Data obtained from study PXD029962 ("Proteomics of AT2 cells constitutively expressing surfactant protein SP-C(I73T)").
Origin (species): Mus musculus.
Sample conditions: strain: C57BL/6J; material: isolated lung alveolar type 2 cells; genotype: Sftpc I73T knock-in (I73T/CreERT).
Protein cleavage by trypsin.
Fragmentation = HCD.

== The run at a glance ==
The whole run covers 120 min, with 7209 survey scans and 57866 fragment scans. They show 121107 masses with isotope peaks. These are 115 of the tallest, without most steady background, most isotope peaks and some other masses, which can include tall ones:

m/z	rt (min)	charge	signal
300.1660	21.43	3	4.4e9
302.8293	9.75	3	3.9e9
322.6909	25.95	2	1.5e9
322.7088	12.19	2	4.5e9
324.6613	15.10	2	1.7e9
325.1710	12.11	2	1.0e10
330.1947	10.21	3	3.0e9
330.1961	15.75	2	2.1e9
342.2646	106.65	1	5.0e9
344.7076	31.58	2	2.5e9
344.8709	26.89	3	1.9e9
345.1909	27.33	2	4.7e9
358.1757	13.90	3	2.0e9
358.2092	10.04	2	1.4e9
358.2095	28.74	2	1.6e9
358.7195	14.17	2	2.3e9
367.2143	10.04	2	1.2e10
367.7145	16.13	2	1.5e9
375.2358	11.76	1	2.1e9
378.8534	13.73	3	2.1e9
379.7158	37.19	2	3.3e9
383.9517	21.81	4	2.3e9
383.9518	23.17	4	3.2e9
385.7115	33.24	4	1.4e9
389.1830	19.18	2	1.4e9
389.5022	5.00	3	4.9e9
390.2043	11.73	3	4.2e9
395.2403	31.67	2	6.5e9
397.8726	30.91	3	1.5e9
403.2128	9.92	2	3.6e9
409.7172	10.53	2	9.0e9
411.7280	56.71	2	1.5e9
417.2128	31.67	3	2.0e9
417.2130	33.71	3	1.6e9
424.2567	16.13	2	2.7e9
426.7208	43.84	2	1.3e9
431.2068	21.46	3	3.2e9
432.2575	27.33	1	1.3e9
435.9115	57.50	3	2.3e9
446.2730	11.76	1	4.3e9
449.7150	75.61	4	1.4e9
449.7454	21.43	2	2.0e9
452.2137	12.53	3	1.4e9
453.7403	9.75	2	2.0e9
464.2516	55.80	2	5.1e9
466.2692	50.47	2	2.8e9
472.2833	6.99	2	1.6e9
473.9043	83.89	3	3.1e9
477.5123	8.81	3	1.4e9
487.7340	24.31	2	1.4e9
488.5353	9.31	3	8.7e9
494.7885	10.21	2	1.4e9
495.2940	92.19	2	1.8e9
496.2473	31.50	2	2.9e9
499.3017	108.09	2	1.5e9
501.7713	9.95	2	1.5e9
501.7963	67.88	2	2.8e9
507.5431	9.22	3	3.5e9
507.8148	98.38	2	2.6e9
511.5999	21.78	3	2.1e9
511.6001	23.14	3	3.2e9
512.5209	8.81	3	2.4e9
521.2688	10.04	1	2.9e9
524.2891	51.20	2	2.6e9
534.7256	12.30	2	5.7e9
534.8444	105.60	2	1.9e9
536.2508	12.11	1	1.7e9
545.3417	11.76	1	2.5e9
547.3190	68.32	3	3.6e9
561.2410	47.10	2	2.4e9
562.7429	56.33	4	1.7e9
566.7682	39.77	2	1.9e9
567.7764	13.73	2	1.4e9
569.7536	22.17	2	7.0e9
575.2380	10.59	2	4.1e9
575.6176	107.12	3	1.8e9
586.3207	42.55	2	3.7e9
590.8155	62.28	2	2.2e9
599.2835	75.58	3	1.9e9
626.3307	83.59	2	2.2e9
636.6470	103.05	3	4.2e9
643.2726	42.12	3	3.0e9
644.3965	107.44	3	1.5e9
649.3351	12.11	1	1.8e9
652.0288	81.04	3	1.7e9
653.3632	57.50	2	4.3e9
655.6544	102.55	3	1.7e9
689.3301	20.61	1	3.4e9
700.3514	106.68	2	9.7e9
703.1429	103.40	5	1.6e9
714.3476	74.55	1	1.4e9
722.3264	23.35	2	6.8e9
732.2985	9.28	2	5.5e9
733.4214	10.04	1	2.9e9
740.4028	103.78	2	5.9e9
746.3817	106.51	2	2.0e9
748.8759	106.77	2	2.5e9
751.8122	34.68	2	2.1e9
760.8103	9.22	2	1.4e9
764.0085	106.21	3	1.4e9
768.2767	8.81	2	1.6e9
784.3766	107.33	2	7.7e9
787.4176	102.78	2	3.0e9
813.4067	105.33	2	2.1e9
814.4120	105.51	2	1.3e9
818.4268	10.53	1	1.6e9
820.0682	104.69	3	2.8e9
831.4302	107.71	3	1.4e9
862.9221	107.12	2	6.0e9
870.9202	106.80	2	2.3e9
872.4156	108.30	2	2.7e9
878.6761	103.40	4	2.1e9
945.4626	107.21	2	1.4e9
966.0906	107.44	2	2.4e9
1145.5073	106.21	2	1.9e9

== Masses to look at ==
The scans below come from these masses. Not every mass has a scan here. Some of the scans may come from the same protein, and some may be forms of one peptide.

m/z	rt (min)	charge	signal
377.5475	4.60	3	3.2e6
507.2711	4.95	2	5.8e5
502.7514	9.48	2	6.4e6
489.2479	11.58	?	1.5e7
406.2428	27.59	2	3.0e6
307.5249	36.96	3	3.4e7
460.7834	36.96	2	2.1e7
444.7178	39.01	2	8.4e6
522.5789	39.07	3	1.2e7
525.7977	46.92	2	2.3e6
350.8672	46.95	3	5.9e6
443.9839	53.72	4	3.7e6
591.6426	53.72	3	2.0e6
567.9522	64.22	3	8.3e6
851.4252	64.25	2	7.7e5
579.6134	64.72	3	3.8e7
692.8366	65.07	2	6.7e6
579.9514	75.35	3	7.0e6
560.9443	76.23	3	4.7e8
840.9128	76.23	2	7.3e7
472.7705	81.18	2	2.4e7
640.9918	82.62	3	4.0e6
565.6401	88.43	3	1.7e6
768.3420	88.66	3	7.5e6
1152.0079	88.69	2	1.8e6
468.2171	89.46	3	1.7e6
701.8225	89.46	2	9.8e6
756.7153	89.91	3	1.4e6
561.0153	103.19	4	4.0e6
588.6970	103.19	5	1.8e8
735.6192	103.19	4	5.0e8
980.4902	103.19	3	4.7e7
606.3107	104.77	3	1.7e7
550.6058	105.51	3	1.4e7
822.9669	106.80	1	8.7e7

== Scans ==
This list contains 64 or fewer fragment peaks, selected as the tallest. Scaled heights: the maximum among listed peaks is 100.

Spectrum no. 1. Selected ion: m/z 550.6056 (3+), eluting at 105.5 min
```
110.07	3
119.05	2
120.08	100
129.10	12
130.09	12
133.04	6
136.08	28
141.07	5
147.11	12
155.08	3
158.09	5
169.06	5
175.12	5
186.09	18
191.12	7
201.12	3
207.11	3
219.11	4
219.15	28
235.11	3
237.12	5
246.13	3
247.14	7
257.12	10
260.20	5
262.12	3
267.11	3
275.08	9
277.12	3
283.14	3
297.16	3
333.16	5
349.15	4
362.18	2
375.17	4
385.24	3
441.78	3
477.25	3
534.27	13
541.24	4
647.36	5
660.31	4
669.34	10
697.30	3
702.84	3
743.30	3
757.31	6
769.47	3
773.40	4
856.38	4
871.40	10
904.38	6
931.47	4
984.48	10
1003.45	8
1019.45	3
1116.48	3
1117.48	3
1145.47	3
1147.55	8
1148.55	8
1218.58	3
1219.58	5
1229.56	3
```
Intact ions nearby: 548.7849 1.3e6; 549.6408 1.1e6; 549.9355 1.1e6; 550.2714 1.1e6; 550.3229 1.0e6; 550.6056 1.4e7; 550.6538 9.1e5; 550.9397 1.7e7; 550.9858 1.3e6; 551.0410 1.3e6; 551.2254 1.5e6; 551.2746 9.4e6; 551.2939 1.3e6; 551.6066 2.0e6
Candidate: VFANAYLSDLGGC[+57.0215]IK with a sodium ion in place of a proton (+21.982 Da); the site is not settled (good, 90%)
Protein: Aldehyde dehydrogenase 1A1 (Aldh1a1, P24549)
Annotation:
mz,ion
120.08,imm(F)
129.10,y_1-H2O+
130.09,y_1-NH3+
133.04,imm(C(cam))
136.08,imm(Y)
147.11,y_1+
158.09,AN-CO internal
186.09,AN internal
191.12,FA-CO internal
201.12,LS internal
207.11,AY-CO internal
219.11,FA internal
219.15,a_2+
235.11,AY internal
247.14,b_2+
257.12,ANA internal
260.20,y_2+
275.08,GGC[+57.0215] internal
333.16,FAN internal
349.15,NAY internal
477.25,y_4+
534.27,y_5+
647.36,y_6+
871.40,y_8+
984.48,y_9+
1003.45,b_9+
1147.55,y_10+
1148.55,y_10+ M+1
1218.58,y_11+
1219.58,y_11+ M+1

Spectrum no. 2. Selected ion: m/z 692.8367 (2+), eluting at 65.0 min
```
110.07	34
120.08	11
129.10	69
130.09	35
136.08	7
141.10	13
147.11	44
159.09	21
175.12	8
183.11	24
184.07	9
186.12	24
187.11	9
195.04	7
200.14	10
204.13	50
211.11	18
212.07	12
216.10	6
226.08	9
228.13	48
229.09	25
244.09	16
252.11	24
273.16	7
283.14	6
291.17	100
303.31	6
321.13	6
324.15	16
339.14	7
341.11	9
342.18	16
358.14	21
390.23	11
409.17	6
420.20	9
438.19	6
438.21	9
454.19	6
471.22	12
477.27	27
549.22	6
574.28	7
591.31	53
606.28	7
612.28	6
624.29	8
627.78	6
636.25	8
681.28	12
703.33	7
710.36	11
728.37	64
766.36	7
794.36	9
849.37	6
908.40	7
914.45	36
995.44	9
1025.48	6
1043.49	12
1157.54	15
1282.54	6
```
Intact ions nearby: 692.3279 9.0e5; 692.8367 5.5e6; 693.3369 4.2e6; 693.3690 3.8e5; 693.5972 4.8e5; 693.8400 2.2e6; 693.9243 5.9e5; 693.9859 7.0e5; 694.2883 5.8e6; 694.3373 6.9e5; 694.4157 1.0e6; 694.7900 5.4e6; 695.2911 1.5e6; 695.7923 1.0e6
Candidate: INNEWHNSVSGK (firm, 99%)
Protein: Aldehyde dehydrogenase 1A1 (Aldh1a1, P24549)
Annotation:
mz,ion
110.07,imm(H)
129.10,y_1-H2O+
130.09,y_1-NH3+
147.11,y_1+
159.09,imm(W)
186.12,y_2-H2O+
187.11,y_2-NH3+
200.14,a_2+
204.13,y_2+
211.11,b_2-NH3+
216.10,NE-CO internal
226.08,NE-H2O internal
228.13,b_2+
229.09,NN internal
244.09,NE internal
252.11,HN internal
273.16,y_3-H2O+
291.17,y_3+
321.13,HNS-H2O internal
324.15,WH internal
339.14,HNS internal
342.18,b_3+
358.14,NNE internal
390.23,y_4+
438.19,WHN internal
438.21,HNSV internal
454.19,b_4-NH3+
471.22,b_4+
477.27,y_5+
574.28,y_6-NH3+
591.31,y_6+
627.78,y_11-NH3++
710.36,y_7-H2O+
728.37,y_7+
766.36,a_6+
794.36,b_6+
908.40,b_7+
914.45,y_8+
995.44,b_8+
1025.48,y_9-H2O+
1043.49,y_9+
1157.54,y_10+

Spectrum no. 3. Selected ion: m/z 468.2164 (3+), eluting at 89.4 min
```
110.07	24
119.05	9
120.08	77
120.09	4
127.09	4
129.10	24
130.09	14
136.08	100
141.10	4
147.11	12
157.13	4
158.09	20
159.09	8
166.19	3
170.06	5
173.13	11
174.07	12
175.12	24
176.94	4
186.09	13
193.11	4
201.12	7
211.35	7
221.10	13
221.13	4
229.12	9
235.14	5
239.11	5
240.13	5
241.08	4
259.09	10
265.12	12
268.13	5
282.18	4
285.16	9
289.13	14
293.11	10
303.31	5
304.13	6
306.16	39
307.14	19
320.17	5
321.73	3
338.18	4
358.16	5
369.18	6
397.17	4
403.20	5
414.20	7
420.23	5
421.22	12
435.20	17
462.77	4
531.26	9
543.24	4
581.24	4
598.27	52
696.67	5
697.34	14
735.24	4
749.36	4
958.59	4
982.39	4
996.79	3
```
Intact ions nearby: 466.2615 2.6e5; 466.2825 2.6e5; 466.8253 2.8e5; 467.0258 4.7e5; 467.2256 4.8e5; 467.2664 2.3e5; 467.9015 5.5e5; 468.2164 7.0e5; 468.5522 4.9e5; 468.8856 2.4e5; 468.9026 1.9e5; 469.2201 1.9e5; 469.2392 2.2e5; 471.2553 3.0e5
Candidate: NAVEEYVYEMR (firm, 99%)
Protein: Heat shock 70 kDa protein 4 (Hspa4, Q61316)
Annotation:
mz,ion
136.08,imm(Y)
158.09,a_2+
175.12,y_1+
186.09,b_2+
201.12,VE-CO internal
229.12,VE internal
241.08,EE-H2O internal
259.09,EE internal
265.12,EY-CO internal
268.13,b_3-NH3+
285.16,b_3+
289.13,y_2-NH3+
293.11,EY internal
306.16,y_2+
358.16,VEE internal
397.17,b_4-NH3+
414.20,b_4+
435.20,y_3+
543.24,b_5+
581.24,y_4-NH3+
598.27,y_4+
697.34,y_5+

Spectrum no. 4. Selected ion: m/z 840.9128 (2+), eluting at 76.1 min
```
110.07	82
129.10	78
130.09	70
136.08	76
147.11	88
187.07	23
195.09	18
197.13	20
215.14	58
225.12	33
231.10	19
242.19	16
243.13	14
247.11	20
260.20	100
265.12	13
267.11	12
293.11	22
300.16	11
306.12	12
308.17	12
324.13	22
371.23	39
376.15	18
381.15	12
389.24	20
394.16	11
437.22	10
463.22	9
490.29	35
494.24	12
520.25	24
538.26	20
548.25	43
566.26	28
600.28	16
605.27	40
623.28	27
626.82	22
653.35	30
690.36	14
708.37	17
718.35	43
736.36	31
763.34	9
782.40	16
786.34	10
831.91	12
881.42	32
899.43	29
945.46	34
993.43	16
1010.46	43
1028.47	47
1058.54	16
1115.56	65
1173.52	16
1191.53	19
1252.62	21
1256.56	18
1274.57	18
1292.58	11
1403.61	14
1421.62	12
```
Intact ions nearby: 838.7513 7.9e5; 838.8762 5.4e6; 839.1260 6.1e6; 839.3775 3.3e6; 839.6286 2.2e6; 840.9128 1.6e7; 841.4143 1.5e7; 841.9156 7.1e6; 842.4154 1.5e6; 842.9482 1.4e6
Candidate: ELGEHGLYEYTELK (firm, 99%)
Protein: Aldehyde dehydrogenase 1A1 (Aldh1a1, P24549) (or a close relative)
Annotation:
mz,ion
110.07,imm(H)
129.10,y_1-H2O+
130.09,y_1-NH3+
136.08,imm(Y)
147.11,y_1+
187.07,GE internal
195.09,HG internal
215.14,a_2+
225.12,b_2-H2O+
231.10,TE internal
242.19,y_2-H2O+
243.13,b_2+
247.11,YT-H2O internal
260.20,y_2+
265.12,YT internal
267.11,EH internal
293.11,YE internal
300.16,b_3+
306.12,GEH-H2O internal
308.17,HGL internal
324.13,GEH internal
371.23,y_3-H2O+
376.15,EYT-H2O internal
381.15,GEHG internal
389.24,y_3+
394.16,EYT internal
437.22,LGEH internal
463.22,GLYE internal
490.29,y_4+
538.26,a_5+
548.25,b_5-H2O+
566.26,b_5+
605.27,b_6-H2O+
623.28,b_6+
626.82,y_10++
653.35,y_5+
708.37,a_7+
718.35,b_7-H2O+
736.36,b_7+
782.40,y_6+
831.91,p-H2O++
881.42,b_8-H2O+
899.43,b_8+
945.46,y_7+
1010.46,b_9-H2O+
1028.47,b_9+
1058.54,y_8+
1115.56,y_9+
1173.52,b_10-H2O+
1191.53,b_10+
1252.62,y_10+
1274.57,b_11-H2O+
1292.58,b_11+
1403.61,b_12-H2O+
1421.62,b_12+

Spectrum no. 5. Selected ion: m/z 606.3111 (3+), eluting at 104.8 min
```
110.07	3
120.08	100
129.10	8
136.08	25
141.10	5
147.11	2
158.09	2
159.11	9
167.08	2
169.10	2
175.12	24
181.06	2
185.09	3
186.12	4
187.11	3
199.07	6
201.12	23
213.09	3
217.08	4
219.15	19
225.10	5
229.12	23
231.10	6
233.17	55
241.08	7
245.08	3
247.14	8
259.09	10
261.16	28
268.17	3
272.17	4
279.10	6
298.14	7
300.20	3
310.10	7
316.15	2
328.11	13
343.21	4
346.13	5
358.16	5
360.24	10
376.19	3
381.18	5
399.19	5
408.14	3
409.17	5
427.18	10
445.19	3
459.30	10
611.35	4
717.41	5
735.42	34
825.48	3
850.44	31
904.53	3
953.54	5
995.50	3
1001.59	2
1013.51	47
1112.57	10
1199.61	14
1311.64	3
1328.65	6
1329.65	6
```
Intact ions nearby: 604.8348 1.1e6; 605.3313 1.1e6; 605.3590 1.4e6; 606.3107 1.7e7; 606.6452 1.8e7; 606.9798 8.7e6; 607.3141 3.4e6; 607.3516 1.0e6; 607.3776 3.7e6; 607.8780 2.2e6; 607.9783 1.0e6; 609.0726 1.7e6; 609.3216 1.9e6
Candidate: IFVEESVYDEFVK[+57.0215]R (good, 90%)
Protein: Aldehyde dehydrogenase 1A1 (Aldh1a1, P24549)
Annotation:
mz,ion
120.08,imm(F)
136.08,imm(Y)
158.09,y_1-NH3+
159.11,SV-CO internal
169.10,SV-H2O internal
175.12,y_1+
187.11,SV internal
199.07,ES-H2O internal
201.12,VE-CO internal
217.08,ES internal
219.15,FV-CO internal
229.12,VE internal
231.10,EE-CO internal
233.17,a_2+
241.08,EE-H2O internal
245.08,DE internal
247.14,FV internal
259.09,EE internal
261.16,b_2+
279.10,YD internal
298.14,ESV-H2O internal
316.15,ESV internal
328.11,EES-H2O internal
343.21,y_2-NH3+
346.13,EES internal
358.16,VEE internal
360.24,y_2+
376.19,FVE internal
408.14,YDE internal
445.19,VEES internal
459.30,y_3+
717.41,y_5-H2O+
735.42,y_5+
850.44,y_6+
995.50,y_7-H2O+
1013.51,y_7+
1112.57,y_8+
1199.61,y_9+
1328.65,y_10+
1329.65,y_10+ M+1

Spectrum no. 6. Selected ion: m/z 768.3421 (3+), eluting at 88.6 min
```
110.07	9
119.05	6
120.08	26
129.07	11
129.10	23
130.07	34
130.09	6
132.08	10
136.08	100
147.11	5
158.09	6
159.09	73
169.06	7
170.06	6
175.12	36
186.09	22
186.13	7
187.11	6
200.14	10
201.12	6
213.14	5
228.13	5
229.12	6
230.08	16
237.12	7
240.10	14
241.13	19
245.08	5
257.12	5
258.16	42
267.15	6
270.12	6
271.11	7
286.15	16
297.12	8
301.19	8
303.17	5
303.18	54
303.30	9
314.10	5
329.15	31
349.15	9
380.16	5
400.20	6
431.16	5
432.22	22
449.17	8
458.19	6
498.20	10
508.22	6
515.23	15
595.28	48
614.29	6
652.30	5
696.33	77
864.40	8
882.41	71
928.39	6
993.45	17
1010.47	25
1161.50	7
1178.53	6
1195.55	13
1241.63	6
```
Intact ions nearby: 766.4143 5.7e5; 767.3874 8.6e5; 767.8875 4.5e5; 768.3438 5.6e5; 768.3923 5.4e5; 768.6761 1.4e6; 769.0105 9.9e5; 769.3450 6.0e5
Candidate: WVNDVEDSYGQQWTYEQR (firm, 99%)
Protein: Sodium/potassium-transporting ATPase subunit alpha-1 (Atp1a1, Q8VDN2)
Annotation:
mz,ion
136.08,imm(Y)
158.09,y_1-NH3+
159.09,imm(W)
175.12,y_1+
186.09,GQ internal
201.12,VE-CO internal
229.12,VE internal
230.08,ND internal
245.08,ED internal
257.12,QQ internal
258.16,a_2+
286.15,b_2+
303.18,y_2+
329.15,VND internal
349.15,YGQ internal
400.20,b_3+
432.22,y_3+
458.19,NDVE internal
498.20,b_4-NH3+
515.23,b_4+
595.28,y_4+
614.29,b_5+
696.33,y_5+
864.40,y_6-H2O+
882.41,y_6+
993.45,y_7-NH3+
1010.47,y_7+
1178.53,y_9-NH3+
1195.55,y_9+

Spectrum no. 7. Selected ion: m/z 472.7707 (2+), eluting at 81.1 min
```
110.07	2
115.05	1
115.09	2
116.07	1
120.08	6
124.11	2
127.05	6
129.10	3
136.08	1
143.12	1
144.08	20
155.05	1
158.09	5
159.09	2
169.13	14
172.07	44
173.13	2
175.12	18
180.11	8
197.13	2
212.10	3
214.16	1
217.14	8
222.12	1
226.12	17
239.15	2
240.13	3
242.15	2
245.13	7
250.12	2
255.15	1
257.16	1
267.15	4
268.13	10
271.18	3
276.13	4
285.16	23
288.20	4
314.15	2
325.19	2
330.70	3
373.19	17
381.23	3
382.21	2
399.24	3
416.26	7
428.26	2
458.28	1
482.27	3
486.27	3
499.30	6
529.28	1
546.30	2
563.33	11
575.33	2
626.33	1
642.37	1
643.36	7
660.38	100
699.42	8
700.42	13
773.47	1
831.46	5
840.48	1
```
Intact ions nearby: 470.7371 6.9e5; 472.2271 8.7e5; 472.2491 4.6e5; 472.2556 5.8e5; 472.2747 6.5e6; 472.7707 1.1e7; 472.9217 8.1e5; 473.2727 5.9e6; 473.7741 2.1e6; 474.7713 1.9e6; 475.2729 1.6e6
Candidate: NGIPFQLR (firm, 99%)
Protein: Glutathione S-transferase theta-3 (Gstt3, Q99L20)
Annotation:
mz,ion
120.08,imm(F)
144.08,a_2+
155.05,b_2-NH3+
158.09,y_1-NH3+
172.07,b_2+
175.12,y_1+
214.16,QL-CO internal
217.14,PF-CO internal
242.15,QL internal
245.13,PF internal
257.16,a_3+
267.15,b_3-H2O+
268.13,b_3-NH3+
271.18,y_2-NH3+
276.13,FQ internal
285.16,b_3+
288.20,y_2+
330.70,y_5++
373.19,PFQ internal
382.21,b_4+
399.24,y_3-NH3+
416.26,y_3+
486.27,IPFQ internal
529.28,b_5+
546.30,y_4-NH3+
563.33,y_4+
643.36,y_5-NH3+
660.38,y_5+
773.47,y_6+

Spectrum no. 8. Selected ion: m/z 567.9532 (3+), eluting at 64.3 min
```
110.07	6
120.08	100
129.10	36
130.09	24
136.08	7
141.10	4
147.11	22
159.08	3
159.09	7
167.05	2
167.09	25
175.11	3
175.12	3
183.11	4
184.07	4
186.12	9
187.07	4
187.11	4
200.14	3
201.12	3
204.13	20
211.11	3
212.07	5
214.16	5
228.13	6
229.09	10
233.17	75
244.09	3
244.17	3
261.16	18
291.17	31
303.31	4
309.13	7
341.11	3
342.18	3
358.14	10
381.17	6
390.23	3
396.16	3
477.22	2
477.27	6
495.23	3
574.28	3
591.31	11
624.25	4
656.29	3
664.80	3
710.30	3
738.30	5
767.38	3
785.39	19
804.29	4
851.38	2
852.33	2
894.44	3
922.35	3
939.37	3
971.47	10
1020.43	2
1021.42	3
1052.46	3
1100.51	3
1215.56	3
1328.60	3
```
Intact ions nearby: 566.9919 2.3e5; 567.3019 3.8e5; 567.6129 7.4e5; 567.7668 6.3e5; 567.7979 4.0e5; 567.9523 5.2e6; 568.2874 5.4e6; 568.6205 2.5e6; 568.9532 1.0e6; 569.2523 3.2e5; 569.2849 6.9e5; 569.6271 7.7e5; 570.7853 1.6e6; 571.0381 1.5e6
Relative to scan 2, this peptide measures about 317.18 Da heavier. Recurring here: scan 2's y_1+, y_2+, y_3+, y_4+, y_5+ and y_6+.
Candidate: IFINNEWH[+57.0215]NSVSGK (good, 90%)
Protein: Aldehyde dehydrogenase 1A1 (Aldh1a1, P24549)
Annotation:
mz,ion
110.07,imm(H)
120.08,imm(F)
129.10,y_1-H2O+
130.09,y_1-NH3+
147.11,y_1+
159.09,imm(W)
186.12,y_2-H2O+
187.11,y_2-NH3+
200.14,IN-CO internal
204.13,y_2+
228.13,IN internal
229.09,NN internal
233.17,a_2+
244.09,NE internal
261.16,b_2+
291.17,y_3+
309.13,H[+57.0215]N internal
342.18,INN internal
358.14,NNE internal
381.17,WH[+57.0215] internal
390.23,y_4+
396.16,H[+57.0215]NS internal
477.27,y_5+
495.23,H[+57.0215]NSV internal
574.28,y_6-NH3+
591.31,y_6+
624.25,NEWH[+57.0215] internal
656.29,y_11-NH3++
664.80,y_11++
767.38,y_7-H2O+
785.39,y_7+
971.47,y_8+
1100.51,y_9+
1328.60,y_11+

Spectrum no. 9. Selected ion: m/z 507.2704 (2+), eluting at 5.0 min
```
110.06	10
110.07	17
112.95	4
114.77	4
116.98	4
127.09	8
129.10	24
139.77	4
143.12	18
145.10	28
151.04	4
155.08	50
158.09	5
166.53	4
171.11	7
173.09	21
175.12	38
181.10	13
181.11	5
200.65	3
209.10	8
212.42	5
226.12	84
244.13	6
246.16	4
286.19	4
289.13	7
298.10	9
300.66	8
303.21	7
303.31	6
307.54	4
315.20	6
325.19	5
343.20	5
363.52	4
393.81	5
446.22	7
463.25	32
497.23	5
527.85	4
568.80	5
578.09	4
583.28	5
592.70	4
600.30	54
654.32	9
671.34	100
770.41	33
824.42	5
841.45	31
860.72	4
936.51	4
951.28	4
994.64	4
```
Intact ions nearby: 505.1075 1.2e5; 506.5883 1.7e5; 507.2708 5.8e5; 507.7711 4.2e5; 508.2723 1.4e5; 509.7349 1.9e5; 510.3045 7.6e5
Candidate: ATAVAHC[+57.0215]KR (firm, 99%)
Protein: Small ribosomal subunit protein uS9 (Rps16, P14131)
Annotation:
mz,ion
110.07,imm(H)
143.12,AV-CO internal
145.10,a_2+
155.08,b_2-H2O+
158.09,y_1-NH3+
171.11,AV internal
173.09,b_2+
175.12,y_1+
181.11,AH-CO internal
209.10,AH internal
226.12,b_3-H2O+
244.13,b_3+
286.19,y_2-NH3+
289.13,C[+57.0215]K internal
298.10,HC[+57.0215] internal
300.66,y_4++
303.21,y_2+
315.20,a_4+
325.19,b_4-H2O+
343.20,b_4+
446.22,y_3-NH3+
463.25,y_3+
497.23,AHC[+57.0215]K internal
583.28,y_4-NH3+
600.30,y_4+
654.32,y_5-NH3+
671.34,y_5+
770.41,y_6+
824.42,y_7-NH3+
841.45,y_7+

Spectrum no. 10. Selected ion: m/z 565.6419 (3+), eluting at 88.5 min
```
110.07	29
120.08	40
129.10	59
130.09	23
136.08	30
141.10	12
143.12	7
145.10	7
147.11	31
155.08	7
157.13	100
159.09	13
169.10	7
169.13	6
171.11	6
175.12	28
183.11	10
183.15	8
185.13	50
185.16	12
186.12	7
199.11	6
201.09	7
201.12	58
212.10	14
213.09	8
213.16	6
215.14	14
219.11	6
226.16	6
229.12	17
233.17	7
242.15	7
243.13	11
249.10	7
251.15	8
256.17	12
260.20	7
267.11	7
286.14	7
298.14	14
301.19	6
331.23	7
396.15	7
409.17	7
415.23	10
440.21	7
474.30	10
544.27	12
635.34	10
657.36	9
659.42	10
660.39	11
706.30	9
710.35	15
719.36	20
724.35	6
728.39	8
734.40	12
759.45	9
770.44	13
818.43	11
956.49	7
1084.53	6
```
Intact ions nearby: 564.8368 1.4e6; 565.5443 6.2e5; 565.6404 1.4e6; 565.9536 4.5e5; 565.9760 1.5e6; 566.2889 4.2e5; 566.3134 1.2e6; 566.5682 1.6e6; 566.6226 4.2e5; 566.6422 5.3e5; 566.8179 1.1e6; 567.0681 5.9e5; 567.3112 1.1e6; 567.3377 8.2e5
Candidate: ALAILEEHVTDENLK (good, 90%)
Protein: Oxidoreductase-like domain-containing protein 1 (Oxld1, Q9CR10)
Annotation:
mz,ion
110.07,imm(H)
129.10,y_1-H2O+
130.09,y_1-NH3+
147.11,y_1+
157.13,a_2+
185.13,b_2+
256.17,b_3+
260.20,y_2+
396.15,EEH internal
719.36,y_6+
818.43,y_7+
1084.53,y_9+

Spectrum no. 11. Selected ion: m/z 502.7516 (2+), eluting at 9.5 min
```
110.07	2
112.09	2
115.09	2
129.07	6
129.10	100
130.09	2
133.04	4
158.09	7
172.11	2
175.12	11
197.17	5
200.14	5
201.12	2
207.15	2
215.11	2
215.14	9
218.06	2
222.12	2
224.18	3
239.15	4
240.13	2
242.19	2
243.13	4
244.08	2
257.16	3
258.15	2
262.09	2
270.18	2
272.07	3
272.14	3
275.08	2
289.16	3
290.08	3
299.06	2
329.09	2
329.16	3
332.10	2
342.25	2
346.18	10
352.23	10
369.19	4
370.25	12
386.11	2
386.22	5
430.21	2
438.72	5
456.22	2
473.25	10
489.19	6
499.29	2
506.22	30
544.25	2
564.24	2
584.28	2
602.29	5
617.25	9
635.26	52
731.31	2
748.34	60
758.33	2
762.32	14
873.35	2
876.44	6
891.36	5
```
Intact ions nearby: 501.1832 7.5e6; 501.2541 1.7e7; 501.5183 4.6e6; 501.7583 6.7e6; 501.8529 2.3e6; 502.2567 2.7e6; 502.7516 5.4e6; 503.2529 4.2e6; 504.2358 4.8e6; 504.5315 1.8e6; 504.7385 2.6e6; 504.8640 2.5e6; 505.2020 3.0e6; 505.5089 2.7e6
Candidate: GAKLEC[+57.0215]GGGR (firm, 99%)
Protein: Aldehyde dehydrogenase 1A1 (Aldh1a1, P24549) (or a close relative)
Annotation:
mz,ion
112.09,imm(R-NH3)
129.07,b_2+
133.04,imm(C(cam))
158.09,y_1-NH3+
175.12,y_1+
200.14,AK internal
215.11,y_2-NH3+
215.14,LE-CO internal
218.06,C[+57.0215]G internal
239.15,b_3-H2O+
240.13,b_3-NH3+
242.19,KL internal
243.13,LE internal
257.16,b_3+
262.09,EC[+57.0215]-CO internal
272.07,EC[+57.0215]-H2O internal
272.14,y_3-NH3+
275.08,C[+57.0215]GG internal
289.16,y_3+
290.08,EC[+57.0215] internal
329.16,y_4-NH3+
332.10,C[+57.0215]GGG internal
342.25,a_4+
346.18,y_4+
352.23,b_4-H2O+
370.25,b_4+
430.21,y_8-NH3++
438.72,y_8++
489.19,y_5-NH3+
499.29,b_5+
506.22,y_5+
617.25,y_6-H2O+
635.26,y_6+
731.31,y_7-NH3+
748.34,y_7+
876.44,y_8+

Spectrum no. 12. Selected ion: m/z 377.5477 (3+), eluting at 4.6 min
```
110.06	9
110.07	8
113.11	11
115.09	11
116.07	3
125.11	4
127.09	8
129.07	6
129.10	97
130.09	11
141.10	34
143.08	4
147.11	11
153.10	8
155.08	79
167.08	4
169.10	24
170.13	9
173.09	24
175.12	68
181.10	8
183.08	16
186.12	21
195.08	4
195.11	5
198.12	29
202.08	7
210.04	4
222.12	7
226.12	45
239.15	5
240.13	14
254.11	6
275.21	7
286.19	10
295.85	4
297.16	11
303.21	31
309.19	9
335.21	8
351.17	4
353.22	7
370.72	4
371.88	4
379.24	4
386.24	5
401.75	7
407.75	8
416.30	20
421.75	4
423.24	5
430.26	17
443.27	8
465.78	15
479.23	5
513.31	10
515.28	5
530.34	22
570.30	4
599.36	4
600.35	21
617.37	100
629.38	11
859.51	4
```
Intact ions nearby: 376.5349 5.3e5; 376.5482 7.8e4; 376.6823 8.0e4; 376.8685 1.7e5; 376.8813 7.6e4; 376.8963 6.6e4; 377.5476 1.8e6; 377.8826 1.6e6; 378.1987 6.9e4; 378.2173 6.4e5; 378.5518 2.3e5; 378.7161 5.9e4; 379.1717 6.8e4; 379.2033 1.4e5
Candidate: EAAGK[+57.0215]SNLKR (good, 90%)
Protein: Aldehyde dehydrogenase 1A1 (Aldh1a1, P24549) (or a close relative)
Annotation:
mz,ion
173.09,a_2+
175.12,y_1+
183.08,b_2-H2O+
254.11,b_3-H2O+
286.19,y_2-NH3+
303.21,y_2+
309.19,y_5++
401.75,y_6++
416.30,y_3+
421.75,y_7-NH3++
430.26,y_7++
465.78,y_8++
513.31,y_4-NH3+
530.34,y_4+
599.36,y_5-H2O+
600.35,y_5-NH3+
617.37,y_5+
859.51,y_7+

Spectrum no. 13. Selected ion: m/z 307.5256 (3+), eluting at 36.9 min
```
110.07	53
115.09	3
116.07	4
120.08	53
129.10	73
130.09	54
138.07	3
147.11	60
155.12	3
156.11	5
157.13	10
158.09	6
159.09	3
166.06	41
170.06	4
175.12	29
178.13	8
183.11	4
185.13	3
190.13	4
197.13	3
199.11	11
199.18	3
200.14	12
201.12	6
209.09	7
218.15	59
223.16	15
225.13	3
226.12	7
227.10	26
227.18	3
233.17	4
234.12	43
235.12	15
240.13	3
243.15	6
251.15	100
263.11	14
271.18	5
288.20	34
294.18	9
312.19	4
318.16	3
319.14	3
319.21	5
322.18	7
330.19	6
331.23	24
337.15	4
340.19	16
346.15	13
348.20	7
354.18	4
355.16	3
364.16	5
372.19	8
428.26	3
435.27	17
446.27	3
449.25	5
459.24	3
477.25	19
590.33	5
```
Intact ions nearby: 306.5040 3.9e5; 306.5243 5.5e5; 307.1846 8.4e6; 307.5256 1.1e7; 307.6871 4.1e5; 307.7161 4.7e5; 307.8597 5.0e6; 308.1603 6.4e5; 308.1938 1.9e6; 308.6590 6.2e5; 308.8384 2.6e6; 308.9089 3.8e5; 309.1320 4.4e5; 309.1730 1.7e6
Candidate: IHPELLAK (firm, 99%)
Protein: Core histone macro-H2A.1 (Macroh2a1, Q9QZQ8) (or a close relative)
Annotation:
mz,ion
110.07,imm(H)
129.10,y_1-H2O+
130.09,y_1-NH3+
147.11,y_1+
157.13,LA-CO internal
185.13,LA internal
199.11,PE-CO internal
199.18,LL-CO internal
200.14,y_2-H2O+
201.12,y_2-NH3+
209.09,PE-H2O internal
218.15,y_2+
223.16,a_2+
227.10,PE internal
227.18,LL internal
235.12,HP internal
251.15,b_2+
322.18,PEL-H2O internal
330.19,b_3-H2O+
331.23,y_3+
340.19,PEL internal
346.15,HPE-H2O internal
348.20,b_3+
364.16,HPE internal
449.25,a_4+
459.24,b_4-H2O+
477.25,b_4+
590.33,b_5+

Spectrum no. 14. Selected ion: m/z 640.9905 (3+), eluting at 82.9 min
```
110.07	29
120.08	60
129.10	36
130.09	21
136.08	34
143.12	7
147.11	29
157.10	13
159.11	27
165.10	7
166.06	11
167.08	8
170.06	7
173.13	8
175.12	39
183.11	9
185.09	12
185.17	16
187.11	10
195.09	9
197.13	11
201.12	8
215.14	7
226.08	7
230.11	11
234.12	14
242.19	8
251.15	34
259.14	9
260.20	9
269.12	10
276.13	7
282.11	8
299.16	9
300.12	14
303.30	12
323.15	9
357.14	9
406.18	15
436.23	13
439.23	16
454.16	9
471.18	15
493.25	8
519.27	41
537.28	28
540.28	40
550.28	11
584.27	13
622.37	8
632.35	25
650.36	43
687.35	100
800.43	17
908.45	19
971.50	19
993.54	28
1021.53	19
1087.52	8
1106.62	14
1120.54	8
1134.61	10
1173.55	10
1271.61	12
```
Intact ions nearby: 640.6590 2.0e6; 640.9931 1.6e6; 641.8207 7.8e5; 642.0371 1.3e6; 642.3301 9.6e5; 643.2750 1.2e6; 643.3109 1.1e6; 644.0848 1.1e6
Candidate: IHGQTIPSDGDIFTYTR (tentative, 50%); alternatively IHGQTIPSDGNIFTYTR as its M+1 isotope (tentative, 50%)
Protein: Aldehyde dehydrogenase 1A1 (Aldh1a1, P24549), if the peptide is right
Annotation for the leading candidate:
mz,ion
110.07,imm(H)
120.08,imm(F)
136.08,imm(Y)
157.10,PS-CO internal
167.08,PS-H2O internal
175.12,y_1+
185.09,PS internal
195.09,HG internal
197.13,TI-H2O internal
215.14,TI internal
230.11,QT internal
251.15,b_2+
259.14,y_2-NH3+
282.11,PSD-H2O internal
300.12,PSD internal
323.15,HGQ internal
357.14,PSDG internal
436.23,b_4+
439.23,y_3+
519.27,b_5-H2O+
537.28,b_5+
540.28,y_4+
622.37,a_6+
632.35,b_6-H2O+
650.36,b_6+
687.35,y_5+
800.43,y_6+

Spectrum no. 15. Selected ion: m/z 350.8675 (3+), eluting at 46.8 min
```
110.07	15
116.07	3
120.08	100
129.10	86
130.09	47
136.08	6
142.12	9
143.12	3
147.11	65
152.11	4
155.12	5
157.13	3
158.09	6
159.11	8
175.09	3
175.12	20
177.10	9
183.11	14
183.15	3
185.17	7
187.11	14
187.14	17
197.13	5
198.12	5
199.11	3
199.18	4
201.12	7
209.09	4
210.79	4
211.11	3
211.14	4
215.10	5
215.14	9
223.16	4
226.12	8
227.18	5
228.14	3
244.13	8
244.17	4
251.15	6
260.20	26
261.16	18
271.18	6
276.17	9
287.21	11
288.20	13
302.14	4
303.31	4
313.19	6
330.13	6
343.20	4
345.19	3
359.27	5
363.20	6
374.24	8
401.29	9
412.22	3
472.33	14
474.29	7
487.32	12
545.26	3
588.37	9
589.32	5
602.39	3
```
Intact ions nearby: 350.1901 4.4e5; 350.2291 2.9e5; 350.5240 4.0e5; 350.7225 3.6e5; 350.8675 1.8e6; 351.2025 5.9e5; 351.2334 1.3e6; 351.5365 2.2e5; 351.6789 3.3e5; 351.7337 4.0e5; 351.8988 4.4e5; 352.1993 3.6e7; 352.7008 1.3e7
Candidate: FKSVDDVIK (firm, 99%)
Protein: Aldehyde dehydrogenase 1A1 (Aldh1a1, P24549)
Annotation:
mz,ion
120.08,imm(F)
129.10,y_1-H2O+
130.09,y_1-NH3+
147.11,y_1+
260.20,y_2+
276.17,b_2+
302.14,SVD internal
330.13,VDD internal
345.19,p-NH3+++
359.27,y_3+
363.20,b_3+
474.29,y_4+
589.32,y_5+

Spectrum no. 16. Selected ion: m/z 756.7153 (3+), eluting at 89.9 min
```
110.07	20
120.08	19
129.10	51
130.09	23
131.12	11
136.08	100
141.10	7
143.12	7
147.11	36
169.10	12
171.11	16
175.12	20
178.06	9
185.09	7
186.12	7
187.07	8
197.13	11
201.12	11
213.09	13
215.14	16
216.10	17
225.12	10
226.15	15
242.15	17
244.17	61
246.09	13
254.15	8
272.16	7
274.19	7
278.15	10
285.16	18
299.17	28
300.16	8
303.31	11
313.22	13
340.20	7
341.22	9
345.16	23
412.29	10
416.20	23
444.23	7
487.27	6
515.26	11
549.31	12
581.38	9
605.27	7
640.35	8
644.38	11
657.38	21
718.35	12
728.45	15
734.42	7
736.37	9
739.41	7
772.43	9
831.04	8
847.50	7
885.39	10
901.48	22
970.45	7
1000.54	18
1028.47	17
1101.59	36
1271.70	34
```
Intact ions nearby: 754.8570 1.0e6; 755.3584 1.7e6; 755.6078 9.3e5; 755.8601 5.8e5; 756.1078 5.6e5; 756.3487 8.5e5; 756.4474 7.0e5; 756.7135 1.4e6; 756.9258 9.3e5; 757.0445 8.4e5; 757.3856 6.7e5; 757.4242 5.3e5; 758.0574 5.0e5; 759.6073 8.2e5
Candidate: ELGEHGLYEYTELK[+57.0215]TVAMK (tentative, 40%)
Protein: Aldehyde dehydrogenase 1A1 (Aldh1a1, P24549), if the peptide is right
Annotation:
mz,ion
110.07,imm(H)
129.10,y_1-H2O+
130.09,y_1-NH3+
136.08,imm(Y)
147.11,y_1+
215.14,a_2+
225.12,b_2-H2O+
272.16,a_3+
278.15,y_2+
300.16,b_3+
549.31,y_5+
605.27,b_6-H2O+
718.35,b_7-H2O+
734.42,y_6+
736.37,b_7+
847.50,y_7+
1028.47,b_9+

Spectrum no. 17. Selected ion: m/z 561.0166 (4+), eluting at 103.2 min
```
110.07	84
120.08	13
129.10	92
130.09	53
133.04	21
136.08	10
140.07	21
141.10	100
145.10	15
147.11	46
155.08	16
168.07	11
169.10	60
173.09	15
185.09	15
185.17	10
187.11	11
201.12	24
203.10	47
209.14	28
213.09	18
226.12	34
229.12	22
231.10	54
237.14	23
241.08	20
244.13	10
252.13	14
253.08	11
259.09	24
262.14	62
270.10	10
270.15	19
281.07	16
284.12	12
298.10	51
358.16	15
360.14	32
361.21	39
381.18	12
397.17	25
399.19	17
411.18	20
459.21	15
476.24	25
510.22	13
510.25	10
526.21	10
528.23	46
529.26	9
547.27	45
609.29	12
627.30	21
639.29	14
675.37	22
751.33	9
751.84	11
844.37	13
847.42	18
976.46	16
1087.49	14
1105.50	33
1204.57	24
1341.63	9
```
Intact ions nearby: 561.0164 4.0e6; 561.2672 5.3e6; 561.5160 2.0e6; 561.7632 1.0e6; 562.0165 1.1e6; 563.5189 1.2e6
Candidate: PATEEVIC[+57.0215]HVEEGDKADVDK (firm, 99%)
Protein: Aldehyde dehydrogenase 1A1 (Aldh1a1, P24549) (or a close relative)
Annotation:
mz,ion
110.07,imm(H)
129.10,y_1-H2O+
130.09,y_1-NH3+
133.04,imm(C(cam))
141.10,a_2+
145.10,AT-CO internal
147.11,y_1+
155.08,AT-H2O internal
169.10,b_2+
173.09,AT internal
201.12,EV-CO internal
203.10,TE-CO internal
209.14,HV-CO internal
213.09,TE-H2O internal
229.12,EV internal
231.10,TE internal
237.14,HV internal
241.08,EE-H2O internal
244.13,y_2-H2O+
252.13,b_3-H2O+
259.09,EE internal
262.14,y_2+
270.10,C[+57.0215]H-CO internal
270.15,b_3+
298.10,C[+57.0215]H internal
358.16,EEV internal
360.14,TEE internal
361.21,y_3+
381.18,b_4-H2O+
397.17,C[+57.0215]HV internal
399.19,b_4+
411.18,IC[+57.0215]H internal
459.21,y_4-NH3+
476.24,y_4+
510.22,b_5-H2O+
510.25,VIC[+57.0215]H internal
526.21,C[+57.0215]HVE internal
528.23,b_5+
529.26,y_5-H2O+
547.27,y_5+
609.29,b_6-H2O+
627.30,b_6+
675.37,y_6+
751.33,y_13++
751.84,y_13++ M+1
847.42,y_8+
976.46,y_9+
1087.49,y_10-H2O+
1105.50,y_10+
1204.57,y_11+
1341.63,y_12+

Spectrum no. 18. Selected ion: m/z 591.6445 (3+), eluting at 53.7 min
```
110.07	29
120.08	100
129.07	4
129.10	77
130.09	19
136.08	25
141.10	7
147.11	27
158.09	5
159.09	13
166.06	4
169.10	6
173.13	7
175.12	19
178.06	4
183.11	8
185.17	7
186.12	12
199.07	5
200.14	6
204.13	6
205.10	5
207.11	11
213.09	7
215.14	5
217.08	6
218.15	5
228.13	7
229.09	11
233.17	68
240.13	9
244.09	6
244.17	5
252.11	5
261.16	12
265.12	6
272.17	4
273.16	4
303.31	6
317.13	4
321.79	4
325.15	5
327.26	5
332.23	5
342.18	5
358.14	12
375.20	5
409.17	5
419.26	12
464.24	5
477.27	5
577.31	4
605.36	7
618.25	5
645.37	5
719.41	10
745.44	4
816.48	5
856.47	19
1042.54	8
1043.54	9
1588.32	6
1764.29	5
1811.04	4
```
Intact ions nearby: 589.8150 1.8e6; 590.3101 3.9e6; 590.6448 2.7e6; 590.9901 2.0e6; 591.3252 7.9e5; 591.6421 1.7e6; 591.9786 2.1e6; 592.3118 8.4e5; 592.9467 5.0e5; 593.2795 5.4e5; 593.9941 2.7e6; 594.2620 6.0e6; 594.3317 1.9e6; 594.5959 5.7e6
Against scan 8, this peptide measures about 71.07 Da heavier. The peaks in common include that scan's b_2+ and y_1+. Moved by the same mass: scan 8's y_7+ to 856.47 (y_8+ here), y_8+ to 1042.54 (y_9+ here).
Candidate: IFINNEWHNSVSGKK (firm, 98%)
Protein: Aldehyde dehydrogenase 1A1 (Aldh1a1, P24549)
Annotation:
mz,ion
110.07,imm(H)
120.08,imm(F)
129.10,y_1-H2O+
130.09,y_1-NH3+
147.11,y_1+
159.09,imm(W)
186.12,GK internal
200.14,IN-CO internal
228.13,IN internal
229.09,NN internal
233.17,a_2+
244.09,NE internal
252.11,HN internal
261.16,b_2+
273.16,SGK internal
332.23,y_3+
342.18,INN internal
358.14,NNE internal
375.20,FIN internal
419.26,y_4+
605.36,y_6+
719.41,y_7+
856.47,y_8+
1042.54,y_9+
1043.54,y_9+ M+1

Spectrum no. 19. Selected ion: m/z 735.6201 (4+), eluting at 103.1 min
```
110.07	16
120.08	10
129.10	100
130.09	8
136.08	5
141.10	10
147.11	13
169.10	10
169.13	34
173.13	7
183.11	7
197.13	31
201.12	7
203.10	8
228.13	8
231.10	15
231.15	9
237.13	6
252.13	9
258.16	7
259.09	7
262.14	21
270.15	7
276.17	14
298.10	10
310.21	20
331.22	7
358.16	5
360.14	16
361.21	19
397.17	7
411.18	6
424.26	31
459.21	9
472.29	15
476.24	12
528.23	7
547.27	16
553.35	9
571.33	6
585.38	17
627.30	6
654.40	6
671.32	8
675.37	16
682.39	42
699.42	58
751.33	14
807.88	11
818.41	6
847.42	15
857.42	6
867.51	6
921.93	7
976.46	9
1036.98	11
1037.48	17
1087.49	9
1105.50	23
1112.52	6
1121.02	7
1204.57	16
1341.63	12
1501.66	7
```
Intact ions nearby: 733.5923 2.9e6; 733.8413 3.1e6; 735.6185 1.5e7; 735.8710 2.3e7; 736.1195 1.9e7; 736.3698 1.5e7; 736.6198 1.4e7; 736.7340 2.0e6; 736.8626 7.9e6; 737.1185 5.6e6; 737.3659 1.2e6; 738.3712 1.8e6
Against scan 17, this peptide measures about 698.41 Da heavier. The two peak together, so the shorter may have broken off the longer in the ion source. The peaks in common include scan 17's y_5+, y_6+, y_8+, y_9+, y_10+, y_11+, y_12+ and y_13++. Shifted by that mass: scan 17's b_2+ to 867.51 (b_8+ here).
Candidate: KFPVLNPATEEVIC[+57.0215]HVEEGDKADVDK (firm, 99%)
Protein: Aldehyde dehydrogenase 1A1 (Aldh1a1, P24549) (or a close relative)
Annotation:
mz,ion
110.07,imm(H)
120.08,imm(F)
129.10,y_1-H2O+
130.09,y_1-NH3+
141.10,PA-CO internal
147.11,y_1+
169.10,PA internal
169.13,PV-CO internal
197.13,PV internal
203.10,TE-CO internal
228.13,b_4-NH3++
231.10,TE internal
237.13,HV internal
252.13,PAT-H2O internal
258.16,b_2-H2O+
259.09,EE internal
262.14,y_2+
270.15,PAT internal
276.17,b_2+
298.10,C[+57.0215]H internal
310.21,PVL internal
358.16,EEV internal
360.14,TEE internal
361.21,y_3+
397.17,C[+57.0215]HV internal
411.18,IC[+57.0215]H internal
424.26,PVLN internal
459.21,y_4-NH3+
472.29,b_4+
476.24,y_4+
528.23,PATEE internal
547.27,y_5+
585.38,b_5+
627.30,PATEEV internal
671.32,y_12++
675.37,y_6+
682.39,b_6-NH3+
699.42,b_6+
751.33,y_13++
807.88,y_14++
847.42,y_8+
857.42,y_15++
867.51,b_8+
921.93,y_16++
976.46,y_9+
1036.98,y_18++
1037.48,y_18++ M+1
1087.49,y_10-H2O+
1105.50,y_10+
1112.52,y_20-NH3++
1121.02,y_20++
1204.57,y_11+
1341.63,y_12+
1501.66,y_13+

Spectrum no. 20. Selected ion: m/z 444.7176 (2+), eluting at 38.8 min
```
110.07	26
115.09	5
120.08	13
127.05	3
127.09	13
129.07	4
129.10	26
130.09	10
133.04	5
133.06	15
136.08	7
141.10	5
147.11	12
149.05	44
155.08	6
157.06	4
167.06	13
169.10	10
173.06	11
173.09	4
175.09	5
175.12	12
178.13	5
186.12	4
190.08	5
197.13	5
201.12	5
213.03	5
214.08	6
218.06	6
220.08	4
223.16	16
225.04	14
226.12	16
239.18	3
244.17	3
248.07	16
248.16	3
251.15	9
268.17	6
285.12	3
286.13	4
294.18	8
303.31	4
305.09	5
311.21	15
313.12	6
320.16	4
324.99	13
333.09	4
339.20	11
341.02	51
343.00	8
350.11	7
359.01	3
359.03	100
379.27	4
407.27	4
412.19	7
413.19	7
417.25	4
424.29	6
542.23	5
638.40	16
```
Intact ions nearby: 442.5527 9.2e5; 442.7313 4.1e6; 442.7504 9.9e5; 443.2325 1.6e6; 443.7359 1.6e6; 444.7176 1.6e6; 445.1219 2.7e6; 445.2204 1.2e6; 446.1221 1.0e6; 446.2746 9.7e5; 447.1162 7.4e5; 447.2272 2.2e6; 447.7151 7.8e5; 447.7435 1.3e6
Candidate: IGPALSC[+57.0215]GN (tentative, 40%); alternatively LGPALSC[+57.0215]GN (tentative, 40%)
Protein: Aldehyde dehydrogenase 1A1 (Aldh1a1, P24549) (or a close relative), if the peptide is right
Annotation for the leading candidate:
mz,ion
133.04,imm(C(cam))
133.06,y_1+
173.06,y_2-NH3+
190.08,y_2+
268.17,b_3+
311.21,a_4+
333.09,y_3-NH3+
339.20,b_4+
350.11,y_3+

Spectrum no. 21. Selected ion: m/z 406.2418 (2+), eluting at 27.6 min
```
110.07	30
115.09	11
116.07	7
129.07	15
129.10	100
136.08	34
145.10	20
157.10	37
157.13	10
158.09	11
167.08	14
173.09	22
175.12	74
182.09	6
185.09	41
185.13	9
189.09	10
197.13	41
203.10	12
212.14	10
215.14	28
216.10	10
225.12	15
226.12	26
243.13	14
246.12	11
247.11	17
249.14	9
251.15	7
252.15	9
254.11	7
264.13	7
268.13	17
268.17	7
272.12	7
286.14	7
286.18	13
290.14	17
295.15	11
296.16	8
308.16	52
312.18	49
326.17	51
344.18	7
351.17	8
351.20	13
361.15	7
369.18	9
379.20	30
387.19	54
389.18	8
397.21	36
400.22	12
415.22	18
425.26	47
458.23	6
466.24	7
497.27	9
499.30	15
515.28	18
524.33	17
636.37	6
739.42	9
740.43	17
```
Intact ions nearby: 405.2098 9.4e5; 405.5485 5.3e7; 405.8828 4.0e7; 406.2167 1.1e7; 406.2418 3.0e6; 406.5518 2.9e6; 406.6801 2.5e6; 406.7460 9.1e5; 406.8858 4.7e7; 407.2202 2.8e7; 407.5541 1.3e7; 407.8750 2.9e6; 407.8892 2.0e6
Candidate: none found

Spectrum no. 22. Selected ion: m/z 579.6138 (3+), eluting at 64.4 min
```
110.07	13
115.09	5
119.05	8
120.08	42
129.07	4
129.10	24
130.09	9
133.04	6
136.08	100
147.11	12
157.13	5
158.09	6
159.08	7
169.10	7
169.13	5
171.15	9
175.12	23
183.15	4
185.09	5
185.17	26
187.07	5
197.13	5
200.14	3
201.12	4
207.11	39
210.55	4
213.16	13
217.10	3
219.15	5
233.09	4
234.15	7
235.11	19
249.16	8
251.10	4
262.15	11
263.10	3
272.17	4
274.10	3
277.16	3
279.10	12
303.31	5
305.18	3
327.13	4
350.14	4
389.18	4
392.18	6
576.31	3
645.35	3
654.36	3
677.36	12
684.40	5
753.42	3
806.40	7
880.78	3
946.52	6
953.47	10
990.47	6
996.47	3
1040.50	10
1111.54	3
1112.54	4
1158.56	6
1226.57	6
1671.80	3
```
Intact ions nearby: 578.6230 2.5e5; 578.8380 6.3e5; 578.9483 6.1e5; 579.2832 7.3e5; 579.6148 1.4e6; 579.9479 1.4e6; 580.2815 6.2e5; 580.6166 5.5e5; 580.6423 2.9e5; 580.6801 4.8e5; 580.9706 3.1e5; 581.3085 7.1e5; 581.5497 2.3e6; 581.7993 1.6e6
Candidate: YALYDASFETK[+57.0215]ESR (fair, 65%); alternatively YALYDASFETKE[+57.0215]SR (speculative, 10%)
Protein: Destrin (Dstn, Q9R0P5), if the peptide is right
Annotation for the leading candidate:
mz,ion
120.08,imm(F)
136.08,imm(Y)
158.09,y_1-NH3+
159.08,AS internal
175.12,y_1+
187.07,DA internal
207.11,a_2+
217.10,b_2-H2O+
235.11,b_2+
249.16,LY-CO internal
251.10,YD-CO internal
262.15,y_2+
274.10,DAS internal
277.16,LY internal
279.10,YD internal
350.14,YDA internal
392.18,LYD internal
576.31,y_4+
677.36,y_5+
806.40,y_6+
953.47,y_7+
1040.50,y_8+
1111.54,y_9+
1112.54,y_9+ M+1
1226.57,y_10+

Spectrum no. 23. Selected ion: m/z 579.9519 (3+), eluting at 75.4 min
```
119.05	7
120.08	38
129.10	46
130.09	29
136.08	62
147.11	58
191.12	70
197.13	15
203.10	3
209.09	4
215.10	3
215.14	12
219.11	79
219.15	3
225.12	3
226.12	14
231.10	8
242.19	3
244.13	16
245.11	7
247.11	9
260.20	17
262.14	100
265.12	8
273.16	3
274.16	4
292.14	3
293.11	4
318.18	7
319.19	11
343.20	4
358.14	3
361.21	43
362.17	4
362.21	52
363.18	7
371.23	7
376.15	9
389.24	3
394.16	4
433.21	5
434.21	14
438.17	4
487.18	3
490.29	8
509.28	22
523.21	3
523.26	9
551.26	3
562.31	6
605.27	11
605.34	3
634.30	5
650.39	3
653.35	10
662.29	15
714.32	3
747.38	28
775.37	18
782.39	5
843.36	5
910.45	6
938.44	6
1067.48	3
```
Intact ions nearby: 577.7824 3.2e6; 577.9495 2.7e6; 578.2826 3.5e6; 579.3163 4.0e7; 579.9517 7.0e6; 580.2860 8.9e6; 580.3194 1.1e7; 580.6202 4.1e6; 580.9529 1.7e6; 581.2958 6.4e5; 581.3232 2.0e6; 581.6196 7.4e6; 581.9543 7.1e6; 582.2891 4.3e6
Candidate: ELGEH[+57.0215]GLYEYTELK (speculative, 25%); alternatively [+57.0215]-ELGEHGLYEYTELK (speculative, 10%)
Protein: Aldehyde dehydrogenase 1A1 (Aldh1a1, P24549) (or a close relative), if the peptide is right
Annotation for the leading candidate:
mz,ion
129.10,y_1-H2O+
130.09,y_1-NH3+
136.08,imm(Y)
147.11,y_1+
215.14,a_2+
225.12,b_2-H2O+
242.19,y_2-H2O+
260.20,y_2+
371.23,y_3-H2O+
376.15,EYT-H2O internal
389.24,y_3+
394.16,EYT internal
438.17,GEH[+57.0215]G internal
490.29,y_4+
523.21,EYTE internal
605.27,b_5-H2O+
653.35,y_5+
662.29,b_6-H2O+
775.37,b_7-H2O+
782.39,y_6+
938.44,b_8-H2O+
1067.48,b_9-H2O+

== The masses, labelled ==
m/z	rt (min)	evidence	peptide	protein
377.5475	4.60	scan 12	EAAGK[+57.0215]SNLKR	Aldh1a1 (or a close relative)
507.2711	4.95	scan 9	ATAVAHC[+57.0215]KR	Rps16
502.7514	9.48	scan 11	GAKLEC[+57.0215]GGGR	Aldh1a1 (or a close relative)
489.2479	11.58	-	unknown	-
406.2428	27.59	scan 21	unknown	-
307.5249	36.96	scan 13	IHPELLAK	Macroh2a1 (or a close relative)
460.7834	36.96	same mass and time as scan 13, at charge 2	IHPELLAK	Macroh2a1 (or a close relative)
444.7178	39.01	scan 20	IGPALSC[+57.0215]GN (only a guess)	Aldh1a1 (or a close relative), if the peptide is right
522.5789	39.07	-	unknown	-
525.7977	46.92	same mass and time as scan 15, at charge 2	FKSVDDVIK	Aldh1a1
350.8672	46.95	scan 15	FKSVDDVIK	Aldh1a1
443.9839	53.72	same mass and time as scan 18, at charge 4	IFINNEWHNSVSGKK	Aldh1a1
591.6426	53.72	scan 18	IFINNEWHNSVSGKK	Aldh1a1
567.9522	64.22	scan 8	IFINNEWH[+57.0215]NSVSGK	Aldh1a1
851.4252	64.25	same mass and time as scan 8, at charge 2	IFINNEWH[+57.0215]NSVSGK	Aldh1a1
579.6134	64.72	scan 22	YALYDASFETK[+57.0215]ESR (uncertain)	Dstn, if the peptide is right
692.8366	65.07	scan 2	INNEWHNSVSGK	Aldh1a1
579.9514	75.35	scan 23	ELGEH[+57.0215]GLYEYTELK (only a guess)	Aldh1a1 (or a close relative), if the peptide is right
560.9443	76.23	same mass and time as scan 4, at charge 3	ELGEHGLYEYTELK	Aldh1a1 (or a close relative)
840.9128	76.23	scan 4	ELGEHGLYEYTELK	Aldh1a1 (or a close relative)
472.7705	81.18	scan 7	NGIPFQLR	Gstt3
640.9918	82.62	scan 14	IHGQTIPSDGDIFTYTR (uncertain)	Aldh1a1, if the peptide is right
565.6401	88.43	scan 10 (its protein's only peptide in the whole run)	ALAILEEHVTDENLK	Oxld1 (rests on one peptide)
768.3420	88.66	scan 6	WVNDVEDSYGQQWTYEQR	Atp1a1
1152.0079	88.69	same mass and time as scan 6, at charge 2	WVNDVEDSYGQQWTYEQR	Atp1a1
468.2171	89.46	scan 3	NAVEEYVYEMR	Hspa4
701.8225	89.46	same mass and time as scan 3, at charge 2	NAVEEYVYEMR	Hspa4
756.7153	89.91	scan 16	ELGEHGLYEYTELK[+57.0215]TVAMK (only a guess)	Aldh1a1, if the peptide is right
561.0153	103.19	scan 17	PATEEVIC[+57.0215]HVEEGDKADVDK	Aldh1a1 (or a close relative)
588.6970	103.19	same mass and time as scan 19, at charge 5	KFPVLNPATEEVIC[+57.0215]HVEEGDKADVDK	Aldh1a1 (or a close relative)
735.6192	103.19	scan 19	KFPVLNPATEEVIC[+57.0215]HVEEGDKADVDK	Aldh1a1 (or a close relative)
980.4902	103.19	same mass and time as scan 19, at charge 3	KFPVLNPATEEVIC[+57.0215]HVEEGDKADVDK	Aldh1a1 (or a close relative)
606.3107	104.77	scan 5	IFVEESVYDEFVK[+57.0215]R	Aldh1a1
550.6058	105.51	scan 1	VFANAYLSDLGGC[+57.0215]IK and a sodium ion in place of a proton (+21.982 Da), position not fixed by the fragments	Aldh1a1
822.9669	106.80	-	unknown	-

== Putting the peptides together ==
- Scans 1, 2, 4, 5, 8, 11, 12, 15, 17, 18 and 19: 11 peptides of Aldehyde dehydrogenase 1A1 (Aldh1a1, P24549). These scans cover residues 23-62, 114-128, 256-265, 309-322, 365-374, 411-419 and 477-490 of its 501 residues. 5 of the peptides could also come from a close relative. Scans 14, 16, 20 and 23 may belong here too.